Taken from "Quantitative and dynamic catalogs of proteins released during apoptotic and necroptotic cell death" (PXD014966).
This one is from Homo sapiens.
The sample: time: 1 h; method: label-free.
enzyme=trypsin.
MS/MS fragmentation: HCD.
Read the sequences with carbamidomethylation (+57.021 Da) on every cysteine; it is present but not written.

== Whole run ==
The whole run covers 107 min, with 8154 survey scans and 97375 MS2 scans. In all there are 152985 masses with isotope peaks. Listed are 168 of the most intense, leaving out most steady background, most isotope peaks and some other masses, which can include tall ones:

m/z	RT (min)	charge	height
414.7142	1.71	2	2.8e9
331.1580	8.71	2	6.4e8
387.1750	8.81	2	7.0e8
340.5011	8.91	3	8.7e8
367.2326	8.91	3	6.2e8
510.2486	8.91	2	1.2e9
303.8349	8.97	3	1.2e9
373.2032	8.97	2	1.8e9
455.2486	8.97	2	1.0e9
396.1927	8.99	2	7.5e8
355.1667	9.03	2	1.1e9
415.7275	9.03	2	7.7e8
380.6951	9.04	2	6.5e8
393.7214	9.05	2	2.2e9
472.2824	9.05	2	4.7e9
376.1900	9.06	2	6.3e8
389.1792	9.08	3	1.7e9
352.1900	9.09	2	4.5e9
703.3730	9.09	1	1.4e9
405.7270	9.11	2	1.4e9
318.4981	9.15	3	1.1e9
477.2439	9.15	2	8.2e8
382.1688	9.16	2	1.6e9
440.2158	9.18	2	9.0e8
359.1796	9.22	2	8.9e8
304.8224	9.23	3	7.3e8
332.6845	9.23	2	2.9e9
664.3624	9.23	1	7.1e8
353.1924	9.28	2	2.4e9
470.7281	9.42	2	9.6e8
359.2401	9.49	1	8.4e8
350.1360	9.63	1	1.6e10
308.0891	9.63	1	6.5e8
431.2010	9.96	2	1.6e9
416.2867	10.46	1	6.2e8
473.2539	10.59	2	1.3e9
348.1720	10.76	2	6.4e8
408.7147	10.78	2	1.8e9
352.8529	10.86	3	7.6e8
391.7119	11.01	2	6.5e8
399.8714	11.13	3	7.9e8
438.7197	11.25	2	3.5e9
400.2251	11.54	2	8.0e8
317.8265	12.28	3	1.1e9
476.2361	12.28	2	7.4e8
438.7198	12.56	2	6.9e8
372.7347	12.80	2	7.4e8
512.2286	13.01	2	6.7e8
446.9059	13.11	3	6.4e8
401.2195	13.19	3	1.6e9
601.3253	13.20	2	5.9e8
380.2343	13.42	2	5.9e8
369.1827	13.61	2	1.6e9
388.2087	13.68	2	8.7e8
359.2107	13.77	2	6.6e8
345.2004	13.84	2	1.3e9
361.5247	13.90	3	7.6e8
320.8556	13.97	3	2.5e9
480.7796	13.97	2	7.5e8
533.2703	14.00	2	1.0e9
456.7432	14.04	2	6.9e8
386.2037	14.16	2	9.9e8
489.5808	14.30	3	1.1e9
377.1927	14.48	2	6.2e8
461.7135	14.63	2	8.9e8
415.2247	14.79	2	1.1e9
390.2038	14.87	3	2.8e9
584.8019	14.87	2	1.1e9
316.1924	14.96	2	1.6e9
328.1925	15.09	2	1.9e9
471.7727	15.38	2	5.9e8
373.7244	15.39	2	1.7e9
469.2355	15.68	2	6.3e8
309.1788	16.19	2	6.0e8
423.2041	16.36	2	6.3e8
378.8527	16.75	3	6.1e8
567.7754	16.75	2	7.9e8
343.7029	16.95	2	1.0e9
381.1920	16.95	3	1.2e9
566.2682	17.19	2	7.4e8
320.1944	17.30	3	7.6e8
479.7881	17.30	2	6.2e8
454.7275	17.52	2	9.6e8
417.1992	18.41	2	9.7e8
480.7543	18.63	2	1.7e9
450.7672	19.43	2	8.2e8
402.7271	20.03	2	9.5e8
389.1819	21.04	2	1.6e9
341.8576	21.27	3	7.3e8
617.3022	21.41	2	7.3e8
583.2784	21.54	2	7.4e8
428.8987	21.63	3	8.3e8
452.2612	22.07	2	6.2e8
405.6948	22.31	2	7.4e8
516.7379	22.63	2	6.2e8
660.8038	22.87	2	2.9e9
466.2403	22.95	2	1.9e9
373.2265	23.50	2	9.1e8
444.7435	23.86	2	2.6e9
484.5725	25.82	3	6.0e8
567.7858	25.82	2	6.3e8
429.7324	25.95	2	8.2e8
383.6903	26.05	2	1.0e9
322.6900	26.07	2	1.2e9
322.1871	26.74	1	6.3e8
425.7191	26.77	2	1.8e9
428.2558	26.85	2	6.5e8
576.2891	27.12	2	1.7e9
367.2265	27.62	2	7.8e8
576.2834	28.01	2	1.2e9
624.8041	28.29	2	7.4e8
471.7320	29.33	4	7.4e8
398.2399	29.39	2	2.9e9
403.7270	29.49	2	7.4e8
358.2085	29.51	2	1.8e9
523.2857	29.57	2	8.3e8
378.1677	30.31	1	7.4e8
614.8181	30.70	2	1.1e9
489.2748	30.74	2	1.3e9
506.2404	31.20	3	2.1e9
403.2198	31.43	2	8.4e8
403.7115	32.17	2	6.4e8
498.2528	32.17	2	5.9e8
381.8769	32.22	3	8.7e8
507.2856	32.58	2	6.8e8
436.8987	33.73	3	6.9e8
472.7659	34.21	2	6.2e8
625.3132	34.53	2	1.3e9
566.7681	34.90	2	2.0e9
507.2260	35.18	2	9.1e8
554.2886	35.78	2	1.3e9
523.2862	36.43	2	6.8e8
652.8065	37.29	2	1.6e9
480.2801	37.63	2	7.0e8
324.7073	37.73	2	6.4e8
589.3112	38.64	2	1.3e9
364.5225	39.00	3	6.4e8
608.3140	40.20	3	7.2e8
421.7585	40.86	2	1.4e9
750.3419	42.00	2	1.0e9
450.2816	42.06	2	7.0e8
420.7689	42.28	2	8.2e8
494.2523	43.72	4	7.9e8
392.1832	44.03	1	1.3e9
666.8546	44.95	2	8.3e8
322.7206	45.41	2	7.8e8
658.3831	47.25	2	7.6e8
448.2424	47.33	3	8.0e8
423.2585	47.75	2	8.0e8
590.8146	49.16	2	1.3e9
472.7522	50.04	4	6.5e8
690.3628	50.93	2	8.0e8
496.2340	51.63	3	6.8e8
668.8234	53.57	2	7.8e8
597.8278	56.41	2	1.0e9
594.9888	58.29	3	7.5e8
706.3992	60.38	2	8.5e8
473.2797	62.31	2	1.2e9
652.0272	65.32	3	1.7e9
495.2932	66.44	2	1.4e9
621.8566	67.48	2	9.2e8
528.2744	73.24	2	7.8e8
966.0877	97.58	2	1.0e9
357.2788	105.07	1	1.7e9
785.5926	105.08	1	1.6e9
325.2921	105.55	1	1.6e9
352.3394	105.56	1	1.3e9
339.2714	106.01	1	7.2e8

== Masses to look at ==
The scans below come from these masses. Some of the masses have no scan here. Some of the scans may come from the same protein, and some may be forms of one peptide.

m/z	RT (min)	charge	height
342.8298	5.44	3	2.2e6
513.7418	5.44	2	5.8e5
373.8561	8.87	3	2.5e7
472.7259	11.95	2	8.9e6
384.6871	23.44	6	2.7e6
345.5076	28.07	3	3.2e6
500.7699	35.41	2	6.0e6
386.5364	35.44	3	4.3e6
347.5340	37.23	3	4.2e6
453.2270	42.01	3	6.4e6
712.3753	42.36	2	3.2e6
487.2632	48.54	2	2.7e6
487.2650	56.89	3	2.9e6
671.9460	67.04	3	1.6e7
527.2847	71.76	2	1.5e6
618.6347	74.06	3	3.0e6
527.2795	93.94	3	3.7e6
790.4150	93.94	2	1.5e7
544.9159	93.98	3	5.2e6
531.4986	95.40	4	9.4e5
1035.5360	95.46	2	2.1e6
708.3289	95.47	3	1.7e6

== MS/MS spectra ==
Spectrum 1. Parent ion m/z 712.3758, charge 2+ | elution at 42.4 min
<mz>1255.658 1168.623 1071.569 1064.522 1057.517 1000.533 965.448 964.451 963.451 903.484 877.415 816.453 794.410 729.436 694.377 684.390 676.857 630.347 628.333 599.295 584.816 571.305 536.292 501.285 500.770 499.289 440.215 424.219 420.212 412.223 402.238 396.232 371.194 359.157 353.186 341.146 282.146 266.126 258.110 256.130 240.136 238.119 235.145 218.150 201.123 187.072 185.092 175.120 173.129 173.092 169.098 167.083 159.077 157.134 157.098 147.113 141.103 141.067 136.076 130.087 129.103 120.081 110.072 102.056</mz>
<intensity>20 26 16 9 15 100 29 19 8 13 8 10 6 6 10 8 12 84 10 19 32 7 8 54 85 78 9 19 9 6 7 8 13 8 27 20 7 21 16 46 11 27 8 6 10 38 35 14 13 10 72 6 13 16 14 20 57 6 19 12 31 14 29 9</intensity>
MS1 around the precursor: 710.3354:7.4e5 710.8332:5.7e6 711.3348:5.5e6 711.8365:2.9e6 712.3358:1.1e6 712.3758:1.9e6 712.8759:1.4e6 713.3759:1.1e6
Interpreted peaks: [(102.056, "imm E"), (129.103, "y1-H2O+"), (130.087, "y1-NH3+"), (141.103, "a2+"), (147.113, "y1+"), (157.098, "int. PS-CO"), (167.083, "int. PS-H2O"), (169.098, "b2+"), (185.092, "int. PS"), (238.119, "b3-H2O+"), (256.130, "b3+"), (282.146, "int. PSP"), (353.186, "b4+"), (371.194, "int. PSSV"), (420.212, "y4+"), (424.219, "b5+"), (440.215, "int. PAPSS"), (500.770, "y10++"), (536.292, "y11++"), (584.816, "y12++"), (628.333, "y13++"), (630.347, "y6+"), (676.857, "y14++"), (794.410, "b9+"), (816.453, "y8+"), (903.484, "y9+"), (1000.533, "y10+"), (1071.569, "y11+"), (1168.623, "y12+"), (1255.658, "y13+")]
Sequence: APSPAPSSVPLGSEK
P(correct): 99%
Source protein: Ankyrin repeat domain-containing protein 17 (ANKRD17, O75179)

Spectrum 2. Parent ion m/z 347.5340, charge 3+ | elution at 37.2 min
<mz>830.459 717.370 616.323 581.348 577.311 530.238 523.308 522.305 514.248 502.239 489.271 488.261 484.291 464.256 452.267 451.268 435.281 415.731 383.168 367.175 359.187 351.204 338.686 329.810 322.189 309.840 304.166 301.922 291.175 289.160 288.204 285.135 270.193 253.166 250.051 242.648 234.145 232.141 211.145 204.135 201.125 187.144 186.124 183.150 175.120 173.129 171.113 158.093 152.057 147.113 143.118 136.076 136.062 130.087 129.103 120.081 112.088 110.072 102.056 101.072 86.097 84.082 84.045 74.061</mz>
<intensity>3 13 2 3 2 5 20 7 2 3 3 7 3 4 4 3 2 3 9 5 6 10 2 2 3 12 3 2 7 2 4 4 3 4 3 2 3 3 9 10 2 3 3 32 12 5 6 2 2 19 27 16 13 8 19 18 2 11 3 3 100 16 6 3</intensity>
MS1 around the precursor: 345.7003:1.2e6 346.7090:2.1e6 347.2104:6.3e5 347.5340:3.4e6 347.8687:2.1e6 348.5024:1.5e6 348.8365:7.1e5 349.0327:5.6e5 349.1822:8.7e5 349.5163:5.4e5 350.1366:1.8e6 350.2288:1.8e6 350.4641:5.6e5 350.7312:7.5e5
Interpreted peaks: [(74.061, "y1++"), (84.045, "imm Q-NH3"), (84.082, "imm K-NH3"), (86.097, "imm L/I"), (101.072, "imm Q"), (110.072, "imm H"), (120.081, "imm F"), (129.103, "y1-H2O+"), (130.087, "y1-NH3+"), (147.113, "y1+"), (183.150, "a2+"), (186.124, "y2-H2O+"), (204.135, "y2+"), (211.145, "b2+"), (285.135, "int. HF"), (309.840, "y8+++"), (351.204, "y3+"), (359.187, "y6++"), (367.175, "int. TQH"), (415.731, "y7++"), (464.256, "y8++"), (488.261, "y4+"), (577.311, "int. PITQH"), (616.323, "y5+"), (717.370, "y6+"), (830.459, "y7+")]
Sequence: LPITQHFGK
P(correct): 99%
Source protein: DENN domain-containing protein 1C (DENND1C, Q8IV53)

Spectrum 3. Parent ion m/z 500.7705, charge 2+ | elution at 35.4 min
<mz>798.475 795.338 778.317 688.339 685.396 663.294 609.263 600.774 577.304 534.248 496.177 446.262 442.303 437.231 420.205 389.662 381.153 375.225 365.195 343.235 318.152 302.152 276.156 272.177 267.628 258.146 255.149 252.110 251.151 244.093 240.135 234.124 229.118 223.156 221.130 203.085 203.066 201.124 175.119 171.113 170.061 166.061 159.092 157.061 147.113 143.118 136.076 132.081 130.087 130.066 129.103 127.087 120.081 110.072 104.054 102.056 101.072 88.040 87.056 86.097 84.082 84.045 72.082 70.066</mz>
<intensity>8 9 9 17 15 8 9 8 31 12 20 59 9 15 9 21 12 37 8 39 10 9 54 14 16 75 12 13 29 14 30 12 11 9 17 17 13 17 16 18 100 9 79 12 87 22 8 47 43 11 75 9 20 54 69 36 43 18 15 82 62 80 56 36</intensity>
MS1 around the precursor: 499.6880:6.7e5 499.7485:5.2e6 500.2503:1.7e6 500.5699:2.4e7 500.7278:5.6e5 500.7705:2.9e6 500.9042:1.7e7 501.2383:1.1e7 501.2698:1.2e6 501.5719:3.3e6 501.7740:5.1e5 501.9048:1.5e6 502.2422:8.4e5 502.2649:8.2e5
Interpreted peaks: [(70.066, "imm P"), (72.082, "imm V"), (84.045, "imm E-H2O"), (84.082, "imm K-NH3"), (86.097, "imm L/I"), (87.056, "imm N"), (88.040, "imm D"), (102.056, "imm E"), (129.103, "y1-H2O+"), (130.087, "y1-NH3+"), (147.113, "y1+"), (203.066, "b2+"), (343.235, "y3+"), (442.303, "y4+"), (685.396, "y6+"), (798.475, "y7+")]
Sequence: SDLNEVPVK
P(correct): 80%
Not ruled out: other (20%)
Source protein: Leucine-rich repeat-containing protein 59 (LRRC59, Q96AG4), if the peptide is right

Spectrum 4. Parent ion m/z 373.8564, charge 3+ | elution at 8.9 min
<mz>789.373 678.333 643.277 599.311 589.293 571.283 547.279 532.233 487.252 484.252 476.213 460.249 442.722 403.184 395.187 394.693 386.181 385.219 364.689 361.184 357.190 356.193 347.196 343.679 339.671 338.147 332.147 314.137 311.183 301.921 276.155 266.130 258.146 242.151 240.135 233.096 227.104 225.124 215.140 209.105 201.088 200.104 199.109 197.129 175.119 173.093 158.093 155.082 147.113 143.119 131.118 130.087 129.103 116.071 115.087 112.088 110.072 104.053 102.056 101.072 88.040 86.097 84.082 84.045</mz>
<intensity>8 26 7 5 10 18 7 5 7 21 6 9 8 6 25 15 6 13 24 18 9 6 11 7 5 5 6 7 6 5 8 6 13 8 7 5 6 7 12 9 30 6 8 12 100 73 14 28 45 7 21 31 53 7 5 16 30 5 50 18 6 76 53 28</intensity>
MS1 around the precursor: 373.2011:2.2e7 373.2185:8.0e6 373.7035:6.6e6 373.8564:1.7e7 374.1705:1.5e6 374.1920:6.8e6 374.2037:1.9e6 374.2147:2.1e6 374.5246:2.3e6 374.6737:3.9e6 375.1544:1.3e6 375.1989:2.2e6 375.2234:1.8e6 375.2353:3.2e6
Interpreted peaks: [(84.045, "imm E-H2O"), (84.082, "imm K-NH3"), (86.097, "imm L/I"), (101.072, "imm Q"), (102.056, "imm E"), (110.072, "imm H"), (129.103, "y1-H2O+"), (130.087, "y1-NH3+"), (147.113, "y1+"), (173.093, "a2+"), (201.088, "b2+"), (258.146, "y2-H2O+"), (276.155, "y2+"), (332.147, "int. GHH"), (338.147, "int. HAE"), (339.671, "y6++"), (347.196, "y3+"), (394.693, "y7-H2O++"), (395.187, "y7-NH3++"), (403.184, "int. GHHA"), (460.249, "y8++"), (484.252, "y4+"), (678.333, "y6+"), (789.373, "y7-NH3+")]
Sequence: AELQGHHAEK
P(correct): 99%
Source protein: Tumor necrosis factor ligand superfamily member 13B (TNFSF13B, Q9Y275)

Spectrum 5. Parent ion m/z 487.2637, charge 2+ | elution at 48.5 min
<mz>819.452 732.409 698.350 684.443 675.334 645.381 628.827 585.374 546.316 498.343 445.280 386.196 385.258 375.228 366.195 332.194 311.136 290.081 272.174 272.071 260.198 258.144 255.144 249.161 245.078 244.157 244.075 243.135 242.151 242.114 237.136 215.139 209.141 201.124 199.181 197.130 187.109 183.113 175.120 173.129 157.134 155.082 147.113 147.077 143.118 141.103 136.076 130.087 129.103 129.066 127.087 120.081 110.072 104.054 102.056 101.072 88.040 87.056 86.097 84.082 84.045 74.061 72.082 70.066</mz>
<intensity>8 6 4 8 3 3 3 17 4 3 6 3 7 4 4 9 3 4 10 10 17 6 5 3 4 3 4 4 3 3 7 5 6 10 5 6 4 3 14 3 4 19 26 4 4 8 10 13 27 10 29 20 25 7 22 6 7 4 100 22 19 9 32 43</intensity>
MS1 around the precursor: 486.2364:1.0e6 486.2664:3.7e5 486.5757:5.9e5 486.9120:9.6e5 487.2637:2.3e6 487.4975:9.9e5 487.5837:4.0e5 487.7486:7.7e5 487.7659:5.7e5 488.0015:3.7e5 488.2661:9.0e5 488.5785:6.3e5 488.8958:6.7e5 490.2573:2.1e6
Interpreted peaks: [(70.066, "imm P"), (72.082, "imm V"), (84.045, "imm E-H2O"), (86.097, "imm L/I"), (102.056, "a1+"), (175.120, "y1+"), (255.144, "y2-NH3+"), (272.071, "b2-H2O+"), (272.174, "y2+"), (290.081, "b2+"), (385.258, "y3+"), (498.343, "y4+"), (585.374, "y5+"), (684.443, "y6+")]
Sequence: ECVSILPR
P(correct): 90%
Source protein: Tumor necrosis factor ligand superfamily member 13B (TNFSF13B, Q9Y275)

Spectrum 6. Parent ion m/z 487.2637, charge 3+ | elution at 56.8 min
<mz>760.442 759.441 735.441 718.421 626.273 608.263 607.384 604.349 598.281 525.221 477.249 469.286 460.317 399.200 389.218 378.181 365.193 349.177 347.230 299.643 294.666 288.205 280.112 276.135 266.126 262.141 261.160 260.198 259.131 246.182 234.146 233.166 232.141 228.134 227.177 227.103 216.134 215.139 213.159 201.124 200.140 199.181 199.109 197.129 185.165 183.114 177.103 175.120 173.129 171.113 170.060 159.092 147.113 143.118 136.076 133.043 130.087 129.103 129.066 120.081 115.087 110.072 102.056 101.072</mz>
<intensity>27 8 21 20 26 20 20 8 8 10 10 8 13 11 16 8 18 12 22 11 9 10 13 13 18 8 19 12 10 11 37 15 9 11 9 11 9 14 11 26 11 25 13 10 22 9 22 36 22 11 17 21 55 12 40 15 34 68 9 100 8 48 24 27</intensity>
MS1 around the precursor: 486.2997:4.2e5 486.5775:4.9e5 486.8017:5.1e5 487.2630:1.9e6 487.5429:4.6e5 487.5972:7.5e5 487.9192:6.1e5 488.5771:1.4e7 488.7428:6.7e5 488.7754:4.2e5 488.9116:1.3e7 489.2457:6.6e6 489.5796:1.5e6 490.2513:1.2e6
Interpreted peaks: [(101.072, "a2+"), (110.072, "imm H"), (120.081, "imm F"), (129.066, "b2+"), (129.103, "y1-H2O+"), (130.087, "y1-NH3+"), (133.043, "imm C(cam)"), (147.113, "y1+"), (173.129, "int. TV-CO"), (183.114, "int. TV-H2O"), (199.181, "int. LI-CO"), (200.140, "int. VQ-CO"), (201.124, "int. TV"), (216.134, "y2-H2O+"), (227.177, "int. LI"), (228.134, "int. VQ"), (233.166, "int. FL-CO"), (234.146, "y2+"), (261.160, "int. FL"), (266.126, "b3+"), (276.135, "int. QF"), (347.230, "y3+"), (365.193, "b4+"), (389.218, "int. QFL"), (460.317, "y4+"), (525.221, "b5+"), (598.281, "a6+"), (607.384, "y5+"), (608.263, "b6-H2O+"), (626.273, "b6+"), (718.421, "y6-NH3+"), (735.441, "y6+")]
Sequence: AGHVCTVQFLISK
P(correct): 99%
Source protein: Ankyrin repeat domain-containing protein 17 (ANKRD17, O75179)

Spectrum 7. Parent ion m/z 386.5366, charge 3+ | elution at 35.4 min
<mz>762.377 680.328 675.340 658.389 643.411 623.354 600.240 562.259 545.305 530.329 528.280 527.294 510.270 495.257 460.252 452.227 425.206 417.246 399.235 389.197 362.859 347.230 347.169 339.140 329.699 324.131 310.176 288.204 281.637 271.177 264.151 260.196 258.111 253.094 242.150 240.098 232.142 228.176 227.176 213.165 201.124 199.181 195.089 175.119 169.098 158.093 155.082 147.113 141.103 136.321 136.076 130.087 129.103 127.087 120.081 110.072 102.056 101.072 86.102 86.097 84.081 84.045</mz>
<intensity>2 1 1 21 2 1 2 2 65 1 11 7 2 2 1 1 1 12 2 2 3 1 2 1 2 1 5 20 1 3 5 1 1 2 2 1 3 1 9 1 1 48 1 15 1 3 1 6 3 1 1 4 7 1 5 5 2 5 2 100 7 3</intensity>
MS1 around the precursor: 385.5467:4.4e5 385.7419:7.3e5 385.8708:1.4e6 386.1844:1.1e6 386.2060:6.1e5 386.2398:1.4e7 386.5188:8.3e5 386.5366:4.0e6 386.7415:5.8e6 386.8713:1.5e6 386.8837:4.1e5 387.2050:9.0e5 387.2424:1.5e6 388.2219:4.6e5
Interpreted peaks: [(84.081, "imm K-NH3"), (86.097, "imm L/I"), (110.072, "imm H"), (129.103, "y1-H2O+"), (130.087, "y1-NH3+"), (136.076, "imm Y"), (141.103, "a2+"), (147.113, "y1+"), (169.098, "b2+"), (281.637, "y4++"), (310.176, "y2+"), (362.859, "y10+++"), (425.206, "y3+"), (495.257, "y9++"), (562.259, "y4+"), (675.340, "y5+"), (762.377, "y6+")]
Sequence: APGGLSLHDYK
P(correct): 99%
Source protein: Transcription factor JunB (JUNB, P17275)
Further peaks fit a co-eluting peptide: GHEEFPLDGR [z=3] - y1+ 175.119, b2+ 195.089, y2+ 232.142, b3+ 324.131, y3+ 347.169, y4+ 460.252, b5+ 600.240

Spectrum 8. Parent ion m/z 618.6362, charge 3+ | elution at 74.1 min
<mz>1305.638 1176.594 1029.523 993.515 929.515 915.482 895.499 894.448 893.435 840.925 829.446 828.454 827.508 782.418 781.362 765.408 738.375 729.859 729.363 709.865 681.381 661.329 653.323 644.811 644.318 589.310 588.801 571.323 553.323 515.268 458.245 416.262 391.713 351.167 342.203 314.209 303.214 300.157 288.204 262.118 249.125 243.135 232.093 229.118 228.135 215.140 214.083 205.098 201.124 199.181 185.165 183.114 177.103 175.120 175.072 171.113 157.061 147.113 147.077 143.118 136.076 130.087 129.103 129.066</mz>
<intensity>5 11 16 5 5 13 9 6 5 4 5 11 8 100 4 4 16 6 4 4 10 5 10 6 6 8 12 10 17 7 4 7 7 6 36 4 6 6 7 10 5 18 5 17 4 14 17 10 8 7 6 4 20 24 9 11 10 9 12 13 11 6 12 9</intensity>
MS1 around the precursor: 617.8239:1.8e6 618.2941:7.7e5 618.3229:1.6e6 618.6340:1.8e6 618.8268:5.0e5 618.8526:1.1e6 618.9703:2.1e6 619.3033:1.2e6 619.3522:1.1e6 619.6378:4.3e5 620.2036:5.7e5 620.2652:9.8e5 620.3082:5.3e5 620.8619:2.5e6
Interpreted peaks: [(147.077, "a2+"), (157.061, "b2-H2O+"), (175.072, "b2+"), (175.120, "y1+"), (214.083, "b3-H2O+"), (232.093, "b3+"), (262.118, "int. GFG"), (288.204, "y2+"), (300.157, "int. GLE"), (416.262, "y3+"), (458.245, "y7++"), (515.268, "y8++"), (553.323, "y4+"), (588.801, "y9++"), (644.318, "y10-H2O++"), (644.811, "y10-NH3++"), (653.323, "y10++"), (681.381, "y5+"), (709.865, "y11++"), (729.363, "y12-H2O++"), (729.859, "y12-NH3++"), (738.375, "y12++"), (828.454, "y6+"), (915.482, "y7+"), (1029.523, "y8+"), (1176.594, "y9+"), (1305.638, "y10+")]
Sequence: SSGFGLEFNSFQHQLR
P(correct): 99%
Source protein: Activating signal cointegrator 1 (TRIP4, Q15650)

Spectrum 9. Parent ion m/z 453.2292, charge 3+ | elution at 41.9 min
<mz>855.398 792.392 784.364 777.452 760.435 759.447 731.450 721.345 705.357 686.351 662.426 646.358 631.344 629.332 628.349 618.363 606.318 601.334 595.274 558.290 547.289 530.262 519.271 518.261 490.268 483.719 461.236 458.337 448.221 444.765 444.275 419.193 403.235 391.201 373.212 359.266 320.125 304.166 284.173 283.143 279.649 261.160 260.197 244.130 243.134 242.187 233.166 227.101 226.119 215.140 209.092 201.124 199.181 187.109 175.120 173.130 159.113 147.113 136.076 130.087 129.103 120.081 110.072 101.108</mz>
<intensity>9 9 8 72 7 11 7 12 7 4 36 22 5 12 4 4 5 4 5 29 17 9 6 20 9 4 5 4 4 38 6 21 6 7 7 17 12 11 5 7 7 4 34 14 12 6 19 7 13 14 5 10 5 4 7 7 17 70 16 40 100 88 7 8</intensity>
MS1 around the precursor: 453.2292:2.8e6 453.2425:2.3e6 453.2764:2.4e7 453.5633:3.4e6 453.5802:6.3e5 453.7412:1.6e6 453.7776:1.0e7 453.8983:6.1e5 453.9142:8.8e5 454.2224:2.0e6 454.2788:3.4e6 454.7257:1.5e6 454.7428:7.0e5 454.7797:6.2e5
Interpreted peaks: [(101.108, "imm K"), (110.072, "imm H"), (120.081, "imm F"), (129.103, "y1-H2O+"), (130.087, "y1-NH3+"), (147.113, "y1+"), (233.166, "a2+"), (261.160, "b2+"), (284.173, "y2+"), (419.193, "y8-H2O++"), (483.719, "y9-H2O++"), (631.344, "b6+"), (784.364, "y7+"), (855.398, "y8+")]
Sequence: FLLEAGADQEHK
P(correct): 99%
Source protein: Ankyrin repeat domain-containing protein 17 (ANKRD17, O75179) (or a close relative)
Further peaks fit a co-eluting peptide: LSFPGAGEK [z=2] - b2+ 201.124, y5+ 461.236, y6+ 558.290, y7+ 705.357, y8+ 792.392

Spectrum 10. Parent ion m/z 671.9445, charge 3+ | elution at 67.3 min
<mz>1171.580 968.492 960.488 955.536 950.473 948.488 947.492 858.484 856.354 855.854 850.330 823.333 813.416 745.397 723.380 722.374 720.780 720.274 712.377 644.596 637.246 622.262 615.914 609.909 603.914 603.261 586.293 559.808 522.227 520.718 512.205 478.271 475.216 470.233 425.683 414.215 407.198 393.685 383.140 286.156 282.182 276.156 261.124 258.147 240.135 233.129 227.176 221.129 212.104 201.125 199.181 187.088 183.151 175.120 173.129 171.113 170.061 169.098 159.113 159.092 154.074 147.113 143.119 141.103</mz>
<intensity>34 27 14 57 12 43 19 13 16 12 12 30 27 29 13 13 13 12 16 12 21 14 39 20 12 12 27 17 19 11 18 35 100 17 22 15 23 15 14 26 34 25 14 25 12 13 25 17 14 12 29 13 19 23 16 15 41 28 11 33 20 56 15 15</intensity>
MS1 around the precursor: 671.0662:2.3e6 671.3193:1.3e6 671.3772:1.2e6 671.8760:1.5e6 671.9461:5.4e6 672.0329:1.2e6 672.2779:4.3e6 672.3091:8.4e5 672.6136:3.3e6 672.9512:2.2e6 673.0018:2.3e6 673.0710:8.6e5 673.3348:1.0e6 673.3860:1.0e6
Interpreted peaks: no ion series assigned
Sequence: not identified

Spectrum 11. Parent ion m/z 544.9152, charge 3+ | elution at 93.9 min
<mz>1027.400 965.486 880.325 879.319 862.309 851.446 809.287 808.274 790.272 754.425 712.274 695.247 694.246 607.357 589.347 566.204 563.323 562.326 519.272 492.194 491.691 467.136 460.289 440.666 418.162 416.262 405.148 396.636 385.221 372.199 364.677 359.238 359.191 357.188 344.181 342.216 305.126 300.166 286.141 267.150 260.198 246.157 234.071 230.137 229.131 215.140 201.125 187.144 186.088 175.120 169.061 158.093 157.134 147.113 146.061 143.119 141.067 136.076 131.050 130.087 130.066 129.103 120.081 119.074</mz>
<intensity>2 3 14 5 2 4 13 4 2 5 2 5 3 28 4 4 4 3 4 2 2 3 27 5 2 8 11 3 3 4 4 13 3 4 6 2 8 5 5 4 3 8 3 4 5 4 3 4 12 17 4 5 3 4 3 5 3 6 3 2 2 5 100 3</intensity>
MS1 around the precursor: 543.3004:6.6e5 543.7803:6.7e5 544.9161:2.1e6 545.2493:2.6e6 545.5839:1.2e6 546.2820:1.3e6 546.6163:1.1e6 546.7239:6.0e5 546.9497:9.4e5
Interpreted peaks: [(120.081, "imm F"), (158.093, "a2+"), (169.061, "b2-NH3+"), (175.120, "y1+"), (186.088, "b2+"), (187.144, "int. TL-CO"), (215.140, "int. TL"), (229.131, "y2-NH3+"), (246.157, "y2+"), (342.216, "y3-NH3+"), (359.238, "y3+"), (460.289, "y4+"), (589.347, "y5-H2O+"), (607.357, "y5+"), (694.246, "b6+"), (754.425, "y6+"), (790.272, "b7-H2O+"), (808.274, "b7+"), (879.319, "b8+")]
Sequence: ANINVENAFFTLAR with an iron(III) ion in place of three protons (+52.911 Da) (unlocalised)
P(correct): 90%
Source protein: Ras-related protein Rab-8A (RAB8A, P61006)

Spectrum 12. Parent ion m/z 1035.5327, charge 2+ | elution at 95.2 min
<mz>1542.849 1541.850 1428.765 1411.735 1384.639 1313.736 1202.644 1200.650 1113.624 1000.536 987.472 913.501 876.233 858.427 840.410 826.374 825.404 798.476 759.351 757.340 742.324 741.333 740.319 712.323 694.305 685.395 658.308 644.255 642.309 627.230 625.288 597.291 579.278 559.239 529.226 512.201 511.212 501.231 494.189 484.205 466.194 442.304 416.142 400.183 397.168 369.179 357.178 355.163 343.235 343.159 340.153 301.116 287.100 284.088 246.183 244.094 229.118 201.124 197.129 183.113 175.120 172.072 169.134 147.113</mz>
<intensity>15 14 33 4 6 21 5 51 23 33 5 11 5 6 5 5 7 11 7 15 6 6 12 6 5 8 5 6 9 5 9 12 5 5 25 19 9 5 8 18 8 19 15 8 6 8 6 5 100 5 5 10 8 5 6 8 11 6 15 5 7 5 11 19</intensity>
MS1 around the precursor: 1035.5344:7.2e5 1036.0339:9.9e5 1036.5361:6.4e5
Interpreted peaks: [(147.113, "y1+"), (169.134, "int. VP-CO"), (172.072, "int. GN"), (197.129, "int. VP"), (201.124, "a2+"), (229.118, "b2+"), (244.094, "int. NE"), (246.183, "y2+"), (287.100, "int. DGN"), (301.116, "int. GNE"), (343.159, "int. DLN"), (343.235, "y3+"), (357.178, "int. NEL"), (400.183, "b4+"), (416.142, "int. DGNE"), (442.304, "y4+"), (501.231, "a5+"), (511.212, "b5-H2O+"), (512.201, "b5-NH3+"), (529.226, "b5+"), (625.288, "b6-NH3+"), (642.309, "b6+"), (685.395, "y6+"), (740.319, "b7-NH3+"), (757.340, "b7+"), (798.476, "y7+"), (913.501, "y8+"), (1000.536, "y9+"), (1113.624, "y10+"), (1200.650, "y11+"), (1313.736, "y12+"), (1411.735, "y13-NH3+"), (1428.765, "y13+"), (1541.850, "y14+"), (1542.849, "y14+ isotope")]
Sequence: LDGNELDLSLSDLNEVPVK
P(correct): 99%
Source protein: Leucine-rich repeat-containing protein 59 (LRRC59, Q96AG4)

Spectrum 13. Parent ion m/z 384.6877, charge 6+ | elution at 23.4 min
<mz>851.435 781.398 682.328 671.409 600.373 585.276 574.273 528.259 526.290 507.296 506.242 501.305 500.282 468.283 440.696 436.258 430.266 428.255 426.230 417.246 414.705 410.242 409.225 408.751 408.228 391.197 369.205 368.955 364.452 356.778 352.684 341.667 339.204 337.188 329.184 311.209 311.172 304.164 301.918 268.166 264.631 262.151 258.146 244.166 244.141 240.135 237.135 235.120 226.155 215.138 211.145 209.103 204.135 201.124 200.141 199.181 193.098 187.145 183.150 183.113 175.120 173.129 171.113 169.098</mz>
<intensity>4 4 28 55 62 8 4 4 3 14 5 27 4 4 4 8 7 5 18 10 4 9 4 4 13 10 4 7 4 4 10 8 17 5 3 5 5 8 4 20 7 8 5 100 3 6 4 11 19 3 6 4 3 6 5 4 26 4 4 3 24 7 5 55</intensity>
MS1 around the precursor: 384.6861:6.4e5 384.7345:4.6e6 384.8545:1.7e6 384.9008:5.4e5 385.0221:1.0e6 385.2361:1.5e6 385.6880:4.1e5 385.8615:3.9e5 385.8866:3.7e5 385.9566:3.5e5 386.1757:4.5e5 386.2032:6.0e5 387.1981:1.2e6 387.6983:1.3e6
Interpreted peaks: [(175.120, "y1+"), (193.098, "a2+"), (244.141, "y2-H2O+"), (262.151, "y2+"), (264.631, "y4++"), (341.667, "y6++"), (352.684, "b7-H2O++"), (391.197, "b4+"), (528.259, "y4+"), (585.276, "y5+"), (682.328, "y6+"), (781.398, "y7+")]
Sequence: GYLGPPHQGPPM(ox)HHVPGHESR
P(correct): 90%
Source protein: Cleavage stimulation factor subunit 2 (CSTF2, P33240)
Further peaks fit a co-eluting peptide: PAVASVPK [z=2] - b2+ 169.098, y2+ 244.166, b3+ 268.166, b4+ 339.204, y4+ 430.266, y5+ 501.305, y6+ 600.373, y7+ 671.409

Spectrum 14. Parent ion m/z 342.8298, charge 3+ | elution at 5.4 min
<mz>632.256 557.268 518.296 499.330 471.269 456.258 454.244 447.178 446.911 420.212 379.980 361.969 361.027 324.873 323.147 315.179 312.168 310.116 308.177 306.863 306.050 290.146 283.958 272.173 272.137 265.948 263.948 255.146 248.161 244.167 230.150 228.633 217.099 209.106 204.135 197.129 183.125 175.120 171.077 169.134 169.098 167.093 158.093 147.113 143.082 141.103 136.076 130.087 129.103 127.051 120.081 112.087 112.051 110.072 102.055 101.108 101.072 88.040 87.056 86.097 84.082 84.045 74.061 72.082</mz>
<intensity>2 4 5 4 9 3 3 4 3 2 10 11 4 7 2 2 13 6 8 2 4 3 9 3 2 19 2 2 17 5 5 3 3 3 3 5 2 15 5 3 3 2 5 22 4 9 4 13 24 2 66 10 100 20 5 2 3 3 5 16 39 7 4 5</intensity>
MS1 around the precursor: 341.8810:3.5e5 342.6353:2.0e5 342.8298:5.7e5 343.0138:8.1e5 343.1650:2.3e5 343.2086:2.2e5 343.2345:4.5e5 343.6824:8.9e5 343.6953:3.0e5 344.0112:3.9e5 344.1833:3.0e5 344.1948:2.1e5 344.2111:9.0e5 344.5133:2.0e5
Interpreted peaks: [(74.061, "y1++"), (84.082, "imm K-NH3"), (87.056, "imm N"), (88.040, "imm D"), (101.108, "imm K"), (110.072, "imm H"), (120.081, "imm F"), (129.103, "y1-H2O+"), (130.087, "y1-NH3+"), (147.113, "y1+"), (230.150, "y2-H2O+"), (248.161, "y2+"), (310.116, "int. HGD"), (323.147, "int. NAH"), (420.212, "y4+"), (447.178, "int. HHGD"), (557.268, "y5+")]
Sequence: FNAHHGDTK
P(correct): 95%
Source protein: Diphosphomevalonate decarboxylase (MVD, P53602)

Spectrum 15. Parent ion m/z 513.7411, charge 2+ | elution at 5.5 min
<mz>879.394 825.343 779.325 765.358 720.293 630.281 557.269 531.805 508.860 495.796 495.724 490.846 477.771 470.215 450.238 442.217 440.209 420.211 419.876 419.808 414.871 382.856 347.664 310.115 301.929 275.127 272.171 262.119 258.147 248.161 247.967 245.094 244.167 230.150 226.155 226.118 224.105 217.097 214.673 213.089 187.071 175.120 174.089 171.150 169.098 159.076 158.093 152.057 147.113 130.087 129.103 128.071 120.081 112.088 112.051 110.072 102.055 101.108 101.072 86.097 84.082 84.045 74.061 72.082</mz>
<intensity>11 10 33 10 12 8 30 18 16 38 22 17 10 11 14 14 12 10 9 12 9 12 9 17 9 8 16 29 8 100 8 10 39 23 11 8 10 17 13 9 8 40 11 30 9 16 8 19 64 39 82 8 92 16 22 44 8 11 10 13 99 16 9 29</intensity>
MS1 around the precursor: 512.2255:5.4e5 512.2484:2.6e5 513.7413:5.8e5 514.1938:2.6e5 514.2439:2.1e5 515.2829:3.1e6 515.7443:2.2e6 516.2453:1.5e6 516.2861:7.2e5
Same neutral mass as scan 14, in a different charge state and at about the same time. Shared peaks include that scan's y1+, y2+, y4+ and y5+.
Interpreted peaks: [(74.061, "imm T"), (84.082, "imm K-NH3"), (101.108, "imm K"), (110.072, "imm H"), (120.081, "imm F"), (129.103, "y1-H2O+"), (130.087, "y1-NH3+"), (147.113, "y1+"), (230.150, "y2-H2O+"), (245.094, "b2-NH3+"), (248.161, "y2+"), (262.119, "b2+"), (310.115, "int. HGD"), (347.664, "y6++"), (420.211, "y4+"), (440.209, "y8++"), (442.217, "a4+"), (470.215, "b4+"), (557.269, "y5+"), (765.358, "y7+"), (779.325, "b7+"), (879.394, "y8+")]
Sequence: FNAHHGDTK
P(correct): 99%
Source protein: Diphosphomevalonate decarboxylase (MVD, P53602)

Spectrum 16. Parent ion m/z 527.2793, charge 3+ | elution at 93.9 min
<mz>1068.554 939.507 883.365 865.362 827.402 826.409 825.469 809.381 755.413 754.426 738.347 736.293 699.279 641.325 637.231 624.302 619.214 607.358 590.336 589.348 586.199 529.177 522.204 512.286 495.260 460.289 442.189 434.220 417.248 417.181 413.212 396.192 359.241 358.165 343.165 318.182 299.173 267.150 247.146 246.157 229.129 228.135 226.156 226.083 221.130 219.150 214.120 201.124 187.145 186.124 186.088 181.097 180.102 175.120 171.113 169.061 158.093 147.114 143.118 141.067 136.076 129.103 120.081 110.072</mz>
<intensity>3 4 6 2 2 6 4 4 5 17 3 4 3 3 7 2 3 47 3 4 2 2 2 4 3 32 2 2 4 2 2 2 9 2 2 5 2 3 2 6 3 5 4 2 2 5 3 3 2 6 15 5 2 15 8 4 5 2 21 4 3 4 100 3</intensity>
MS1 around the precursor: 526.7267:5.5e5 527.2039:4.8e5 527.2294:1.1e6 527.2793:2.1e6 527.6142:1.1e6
Relative to scan 11, the neutral mass is about 52.91 Da lighter. Shared peaks include scan 11's b2+, y1+, y2+, y3+, y4+, y5+ and y6+. Shifted by that mass: scan 11's b6+ to 641.325, b8+ to 826.409.
Interpreted peaks: [(120.081, "imm F"), (158.093, "a2+"), (169.061, "b2-NH3+"), (175.120, "y1+"), (186.088, "b2+"), (186.124, "int. NV-CO"), (214.120, "int. NV"), (228.135, "int. NI"), (229.129, "y2-NH3+"), (246.157, "y2+"), (299.173, "b3+"), (343.165, "int. NVE"), (359.241, "y3+"), (396.192, "b4-NH3+"), (413.212, "b4+"), (460.289, "y4+"), (495.260, "b5-NH3+"), (512.286, "b5+"), (589.348, "y5-H2O+"), (590.336, "y5-NH3+"), (607.358, "y5+"), (624.302, "b6-NH3+"), (641.325, "b6+"), (738.347, "b7-NH3+"), (754.426, "y6+"), (809.381, "b8-NH3+"), (825.469, "y7+"), (826.409, "b8+"), (939.507, "y8+"), (1068.554, "y9+")]
Sequence: ANINVENAFFTLAR
P(correct): 99%
Source protein: Ras-related protein Rab-8A (RAB8A, P61006)

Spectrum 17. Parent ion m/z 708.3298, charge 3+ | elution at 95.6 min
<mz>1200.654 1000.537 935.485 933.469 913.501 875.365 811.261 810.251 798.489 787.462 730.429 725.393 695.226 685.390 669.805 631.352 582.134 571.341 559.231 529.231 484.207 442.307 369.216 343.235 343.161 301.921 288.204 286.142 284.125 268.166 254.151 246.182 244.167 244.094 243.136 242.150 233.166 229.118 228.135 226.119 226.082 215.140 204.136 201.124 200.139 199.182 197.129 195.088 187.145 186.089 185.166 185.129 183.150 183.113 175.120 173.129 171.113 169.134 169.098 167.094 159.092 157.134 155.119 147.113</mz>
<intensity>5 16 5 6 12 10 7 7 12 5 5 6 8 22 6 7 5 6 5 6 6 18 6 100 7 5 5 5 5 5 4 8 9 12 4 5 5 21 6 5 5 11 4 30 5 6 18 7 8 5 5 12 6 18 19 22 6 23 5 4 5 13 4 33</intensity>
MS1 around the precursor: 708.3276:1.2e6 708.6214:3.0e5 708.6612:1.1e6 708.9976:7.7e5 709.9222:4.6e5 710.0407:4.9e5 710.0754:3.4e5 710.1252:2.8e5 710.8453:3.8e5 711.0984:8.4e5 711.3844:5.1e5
Against scan 12, this peptide measures about 52.92 Da heavier. Shared peaks include scan 12's y1+, y2+, y3+, y4+, y6+, y8+, y9+ and y11+. Moved by the same mass: that scan's b5+ to 582.134, b6+ to 695.226, b7+ to 810.251.
Interpreted peaks: [(147.113, "y1+"), (169.134, "int. VP-CO"), (197.129, "int. VP"), (200.139, "int. LN-CO"), (201.124, "a2+"), (226.082, "int. NE-H2O"), (228.135, "int. LN"), (229.118, "b2+"), (244.094, "int. NE"), (246.182, "y2+"), (286.142, "b3+"), (343.161, "int. DLN"), (343.235, "y3+"), (442.307, "y4+"), (571.341, "y5+"), (582.134, "b5+"), (685.390, "y6+"), (695.226, "b6+"), (810.251, "b7+"), (811.261, "b7+ isotope"), (913.501, "y8+"), (1000.537, "y9+"), (1200.654, "y11+")]
Sequence: LDGNELDLSLSDLNEVPVK + an iron(III) ion in place of three protons (+52.911 Da) (site open)
P(correct): 90%
Source protein: Leucine-rich repeat-containing protein 59 (LRRC59, Q96AG4)

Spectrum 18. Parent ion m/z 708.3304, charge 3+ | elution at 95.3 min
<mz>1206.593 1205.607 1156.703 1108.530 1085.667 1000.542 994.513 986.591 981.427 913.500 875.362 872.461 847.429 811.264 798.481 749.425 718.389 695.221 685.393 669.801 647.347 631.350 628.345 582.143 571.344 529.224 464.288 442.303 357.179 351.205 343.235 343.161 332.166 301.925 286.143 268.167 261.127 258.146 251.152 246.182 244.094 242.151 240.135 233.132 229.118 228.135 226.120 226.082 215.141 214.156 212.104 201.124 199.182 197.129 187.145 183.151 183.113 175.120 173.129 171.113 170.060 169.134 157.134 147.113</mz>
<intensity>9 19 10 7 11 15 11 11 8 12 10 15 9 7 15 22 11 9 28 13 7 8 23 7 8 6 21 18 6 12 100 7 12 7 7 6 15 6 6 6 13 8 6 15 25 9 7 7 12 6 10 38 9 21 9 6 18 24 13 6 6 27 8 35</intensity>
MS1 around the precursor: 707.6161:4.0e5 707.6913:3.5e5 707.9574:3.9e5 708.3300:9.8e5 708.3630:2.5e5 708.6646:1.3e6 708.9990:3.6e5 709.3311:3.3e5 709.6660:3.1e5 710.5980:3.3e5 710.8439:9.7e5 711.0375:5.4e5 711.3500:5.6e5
The same precursor as scan 17 and at about the same time. Shared peaks include that scan's y1+, y2+, y3+, y4+, y5+, y6+, y8+ and y9+.
Interpreted peaks: [(147.113, "y1+"), (201.124, "a2+"), (229.118, "b2+"), (246.182, "y2+"), (258.146, "a3+"), (286.143, "b3+"), (343.161, "int. DLN"), (343.235, "y3+"), (357.179, "int. LNE"), (442.303, "y4+"), (571.344, "y5+"), (582.143, "b5+"), (685.393, "y6+"), (695.221, "b6+"), (798.481, "y7+"), (913.500, "y8+"), (1000.542, "y9+")]
Sequence: LDGNELDLSLSDLNEVPVK and an iron(III) ion in place of three protons (+52.911 Da), position not fixed by the fragments
P(correct): 90%
Source protein: Leucine-rich repeat-containing protein 59 (LRRC59, Q96AG4)

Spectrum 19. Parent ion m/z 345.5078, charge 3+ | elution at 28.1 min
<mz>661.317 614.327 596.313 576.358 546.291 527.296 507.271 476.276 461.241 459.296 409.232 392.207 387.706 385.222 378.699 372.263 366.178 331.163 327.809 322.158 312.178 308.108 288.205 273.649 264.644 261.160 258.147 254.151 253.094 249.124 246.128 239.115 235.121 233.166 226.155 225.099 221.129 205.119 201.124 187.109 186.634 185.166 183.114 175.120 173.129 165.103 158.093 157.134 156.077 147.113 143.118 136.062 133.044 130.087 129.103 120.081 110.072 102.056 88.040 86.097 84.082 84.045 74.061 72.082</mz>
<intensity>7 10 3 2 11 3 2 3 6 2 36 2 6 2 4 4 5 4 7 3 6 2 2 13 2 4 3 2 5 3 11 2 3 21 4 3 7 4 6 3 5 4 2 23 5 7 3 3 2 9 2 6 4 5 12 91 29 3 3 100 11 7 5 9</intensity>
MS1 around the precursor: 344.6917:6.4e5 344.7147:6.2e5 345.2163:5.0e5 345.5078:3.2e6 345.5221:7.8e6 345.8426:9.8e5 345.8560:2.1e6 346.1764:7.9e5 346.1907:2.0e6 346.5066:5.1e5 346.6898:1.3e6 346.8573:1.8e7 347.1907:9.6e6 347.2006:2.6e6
Interpreted peaks: [(74.061, "y1++"), (84.082, "imm K-NH3"), (86.097, "imm L/I"), (110.072, "imm H"), (120.081, "imm F"), (129.103, "y1-H2O+"), (130.087, "y1-NH3+"), (133.044, "imm C(cam)"), (147.113, "y1+"), (173.129, "int. LS-CO"), (183.114, "int. LS-H2O"), (201.124, "int. LS"), (239.115, "int. HT"), (308.108, "b2+"), (385.222, "y3+"), (527.296, "y5+"), (596.313, "y6-H2O+"), (614.327, "y6+")]
Sequence: FCLSAAHTK
P(correct): 95%
Source protein: Serine palmitoyltransferase 2 (SPTLC2, O15270)

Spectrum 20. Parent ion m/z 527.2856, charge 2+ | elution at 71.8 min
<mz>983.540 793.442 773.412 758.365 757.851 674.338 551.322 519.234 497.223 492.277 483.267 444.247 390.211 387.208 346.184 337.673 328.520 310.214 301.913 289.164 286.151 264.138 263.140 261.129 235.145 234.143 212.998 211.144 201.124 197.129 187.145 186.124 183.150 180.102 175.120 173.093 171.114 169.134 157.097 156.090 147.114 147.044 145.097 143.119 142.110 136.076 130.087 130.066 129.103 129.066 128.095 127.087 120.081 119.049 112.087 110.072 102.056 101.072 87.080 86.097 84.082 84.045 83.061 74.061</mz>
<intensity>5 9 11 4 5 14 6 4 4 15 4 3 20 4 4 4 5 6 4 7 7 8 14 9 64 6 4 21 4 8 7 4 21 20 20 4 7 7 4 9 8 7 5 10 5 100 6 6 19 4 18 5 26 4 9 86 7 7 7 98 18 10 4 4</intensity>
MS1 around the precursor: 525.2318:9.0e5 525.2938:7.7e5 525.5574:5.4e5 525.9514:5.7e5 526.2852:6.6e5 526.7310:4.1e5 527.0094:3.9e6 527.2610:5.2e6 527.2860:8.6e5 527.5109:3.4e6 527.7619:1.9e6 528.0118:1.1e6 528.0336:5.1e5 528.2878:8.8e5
Interpreted peaks: [(84.045, "imm E-H2O"), (84.082, "imm K-NH3"), (86.097, "imm L/I"), (102.056, "imm E"), (120.081, "imm F"), (129.103, "y1-H2O+"), (130.087, "y1-NH3+"), (147.114, "y1+"), (197.129, "b2-CH4SO+"), (234.143, "y2+"), (261.129, "b2+"), (310.214, "b3-CH4SO+"), (551.322, "y5+"), (793.442, "y7+")]
Sequence: LM(ox)LELGFSK
P(correct): 85%
Not ruled out: M(ox)LLEVTFGK (10%)
Source protein: Ribonucleoside-diphosphate reductase subunit M2 (RRM2, P31350)

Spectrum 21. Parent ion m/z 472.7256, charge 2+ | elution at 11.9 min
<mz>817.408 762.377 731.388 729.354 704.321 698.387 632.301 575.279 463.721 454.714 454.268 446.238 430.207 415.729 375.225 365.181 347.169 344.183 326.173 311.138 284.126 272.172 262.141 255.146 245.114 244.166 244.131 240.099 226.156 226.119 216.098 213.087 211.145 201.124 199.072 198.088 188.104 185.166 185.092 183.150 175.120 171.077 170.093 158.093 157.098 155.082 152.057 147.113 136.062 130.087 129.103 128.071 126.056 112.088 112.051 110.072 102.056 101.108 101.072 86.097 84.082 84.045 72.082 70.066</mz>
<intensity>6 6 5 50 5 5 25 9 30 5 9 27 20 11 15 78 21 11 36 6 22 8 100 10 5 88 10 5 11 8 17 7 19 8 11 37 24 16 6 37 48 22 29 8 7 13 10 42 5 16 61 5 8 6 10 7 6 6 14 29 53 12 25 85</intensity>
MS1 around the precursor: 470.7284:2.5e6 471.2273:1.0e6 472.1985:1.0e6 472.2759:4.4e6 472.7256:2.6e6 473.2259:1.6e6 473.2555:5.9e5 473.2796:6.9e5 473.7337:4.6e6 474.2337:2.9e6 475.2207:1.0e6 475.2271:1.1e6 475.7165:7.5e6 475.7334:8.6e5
Interpreted peaks: [(70.066, "imm P"), (72.082, "imm V"), (84.045, "imm E-H2O"), (101.072, "a1+"), (102.056, "imm E"), (112.088, "imm R-NH3"), (158.093, "y1-NH3+"), (175.120, "y1+"), (188.104, "a2+"), (198.088, "b2-H2O+"), (199.072, "b2-NH3+"), (216.098, "b2+"), (284.126, "int. PGE"), (347.169, "y3+"), (365.181, "y7++"), (446.238, "y4+"), (463.721, "precursor-H2O++"), (575.279, "y5+"), (632.301, "y6+"), (729.354, "y7+")]
Sequence: QSPGEVGDR
P(correct): 99%
Source protein: Phostensin (PPP1R18, Q6NYC8)

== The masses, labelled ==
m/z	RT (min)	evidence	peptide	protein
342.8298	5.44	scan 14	FNAHHGDTK	MVD
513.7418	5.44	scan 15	FNAHHGDTK	MVD
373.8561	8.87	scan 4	AELQGHHAEK	TNFSF13B
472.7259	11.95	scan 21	QSPGEVGDR	PPP1R18
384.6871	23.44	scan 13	GYLGPPHQGPPM(ox)HHVPGHESR	CSTF2
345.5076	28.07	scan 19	FCLSAAHTK	SPTLC2
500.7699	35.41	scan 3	SDLNEVPVK (uncertain)	LRRC59, if the peptide is right
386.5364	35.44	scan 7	APGGLSLHDYK	JUNB
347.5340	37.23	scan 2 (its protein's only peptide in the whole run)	LPITQHFGK	DENND1C (rests on one peptide)
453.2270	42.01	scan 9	FLLEAGADQEHK	ANKRD17 (or a close relative)
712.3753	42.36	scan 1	APSPAPSSVPLGSEK	ANKRD17
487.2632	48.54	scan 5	ECVSILPR	TNFSF13B
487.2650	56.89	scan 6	AGHVCTVQFLISK	ANKRD17
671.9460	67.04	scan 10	unknown	-
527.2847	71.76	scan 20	LM(ox)LELGFSK	RRM2
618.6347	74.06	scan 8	SSGFGLEFNSFQHQLR	TRIP4
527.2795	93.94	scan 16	ANINVENAFFTLAR	RAB8A
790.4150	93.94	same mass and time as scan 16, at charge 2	ANINVENAFFTLAR	RAB8A
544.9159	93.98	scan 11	ANINVENAFFTLAR plus an iron(III) ion in place of three protons (+52.911 Da), site not determined	RAB8A
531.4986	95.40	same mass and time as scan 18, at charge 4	LDGNELDLSLSDLNEVPVK with an iron(III) ion in place of three protons (+52.911 Da) (unlocalised)	LRRC59
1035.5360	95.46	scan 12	LDGNELDLSLSDLNEVPVK	LRRC59
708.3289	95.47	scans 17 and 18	LDGNELDLSLSDLNEVPVK with an iron(III) ion in place of three protons (+52.911 Da) (unlocalised)	LRRC59

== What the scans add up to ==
- Scans 1, 6 and 9: 3 peptides of Ankyrin repeat domain-containing protein 17 (ANKRD17, O75179). These scans cover residues 419-430, 640-652 and 2399-2413 of its 2603 residues. 1 of the peptides could also come from a close relative.
- Scans 4 and 5: 2 peptides of Tumor necrosis factor ligand superfamily member 13B (TNFSF13B, Q9Y275). These scans cover residues 26-33 and 81-90 of its 285 residues.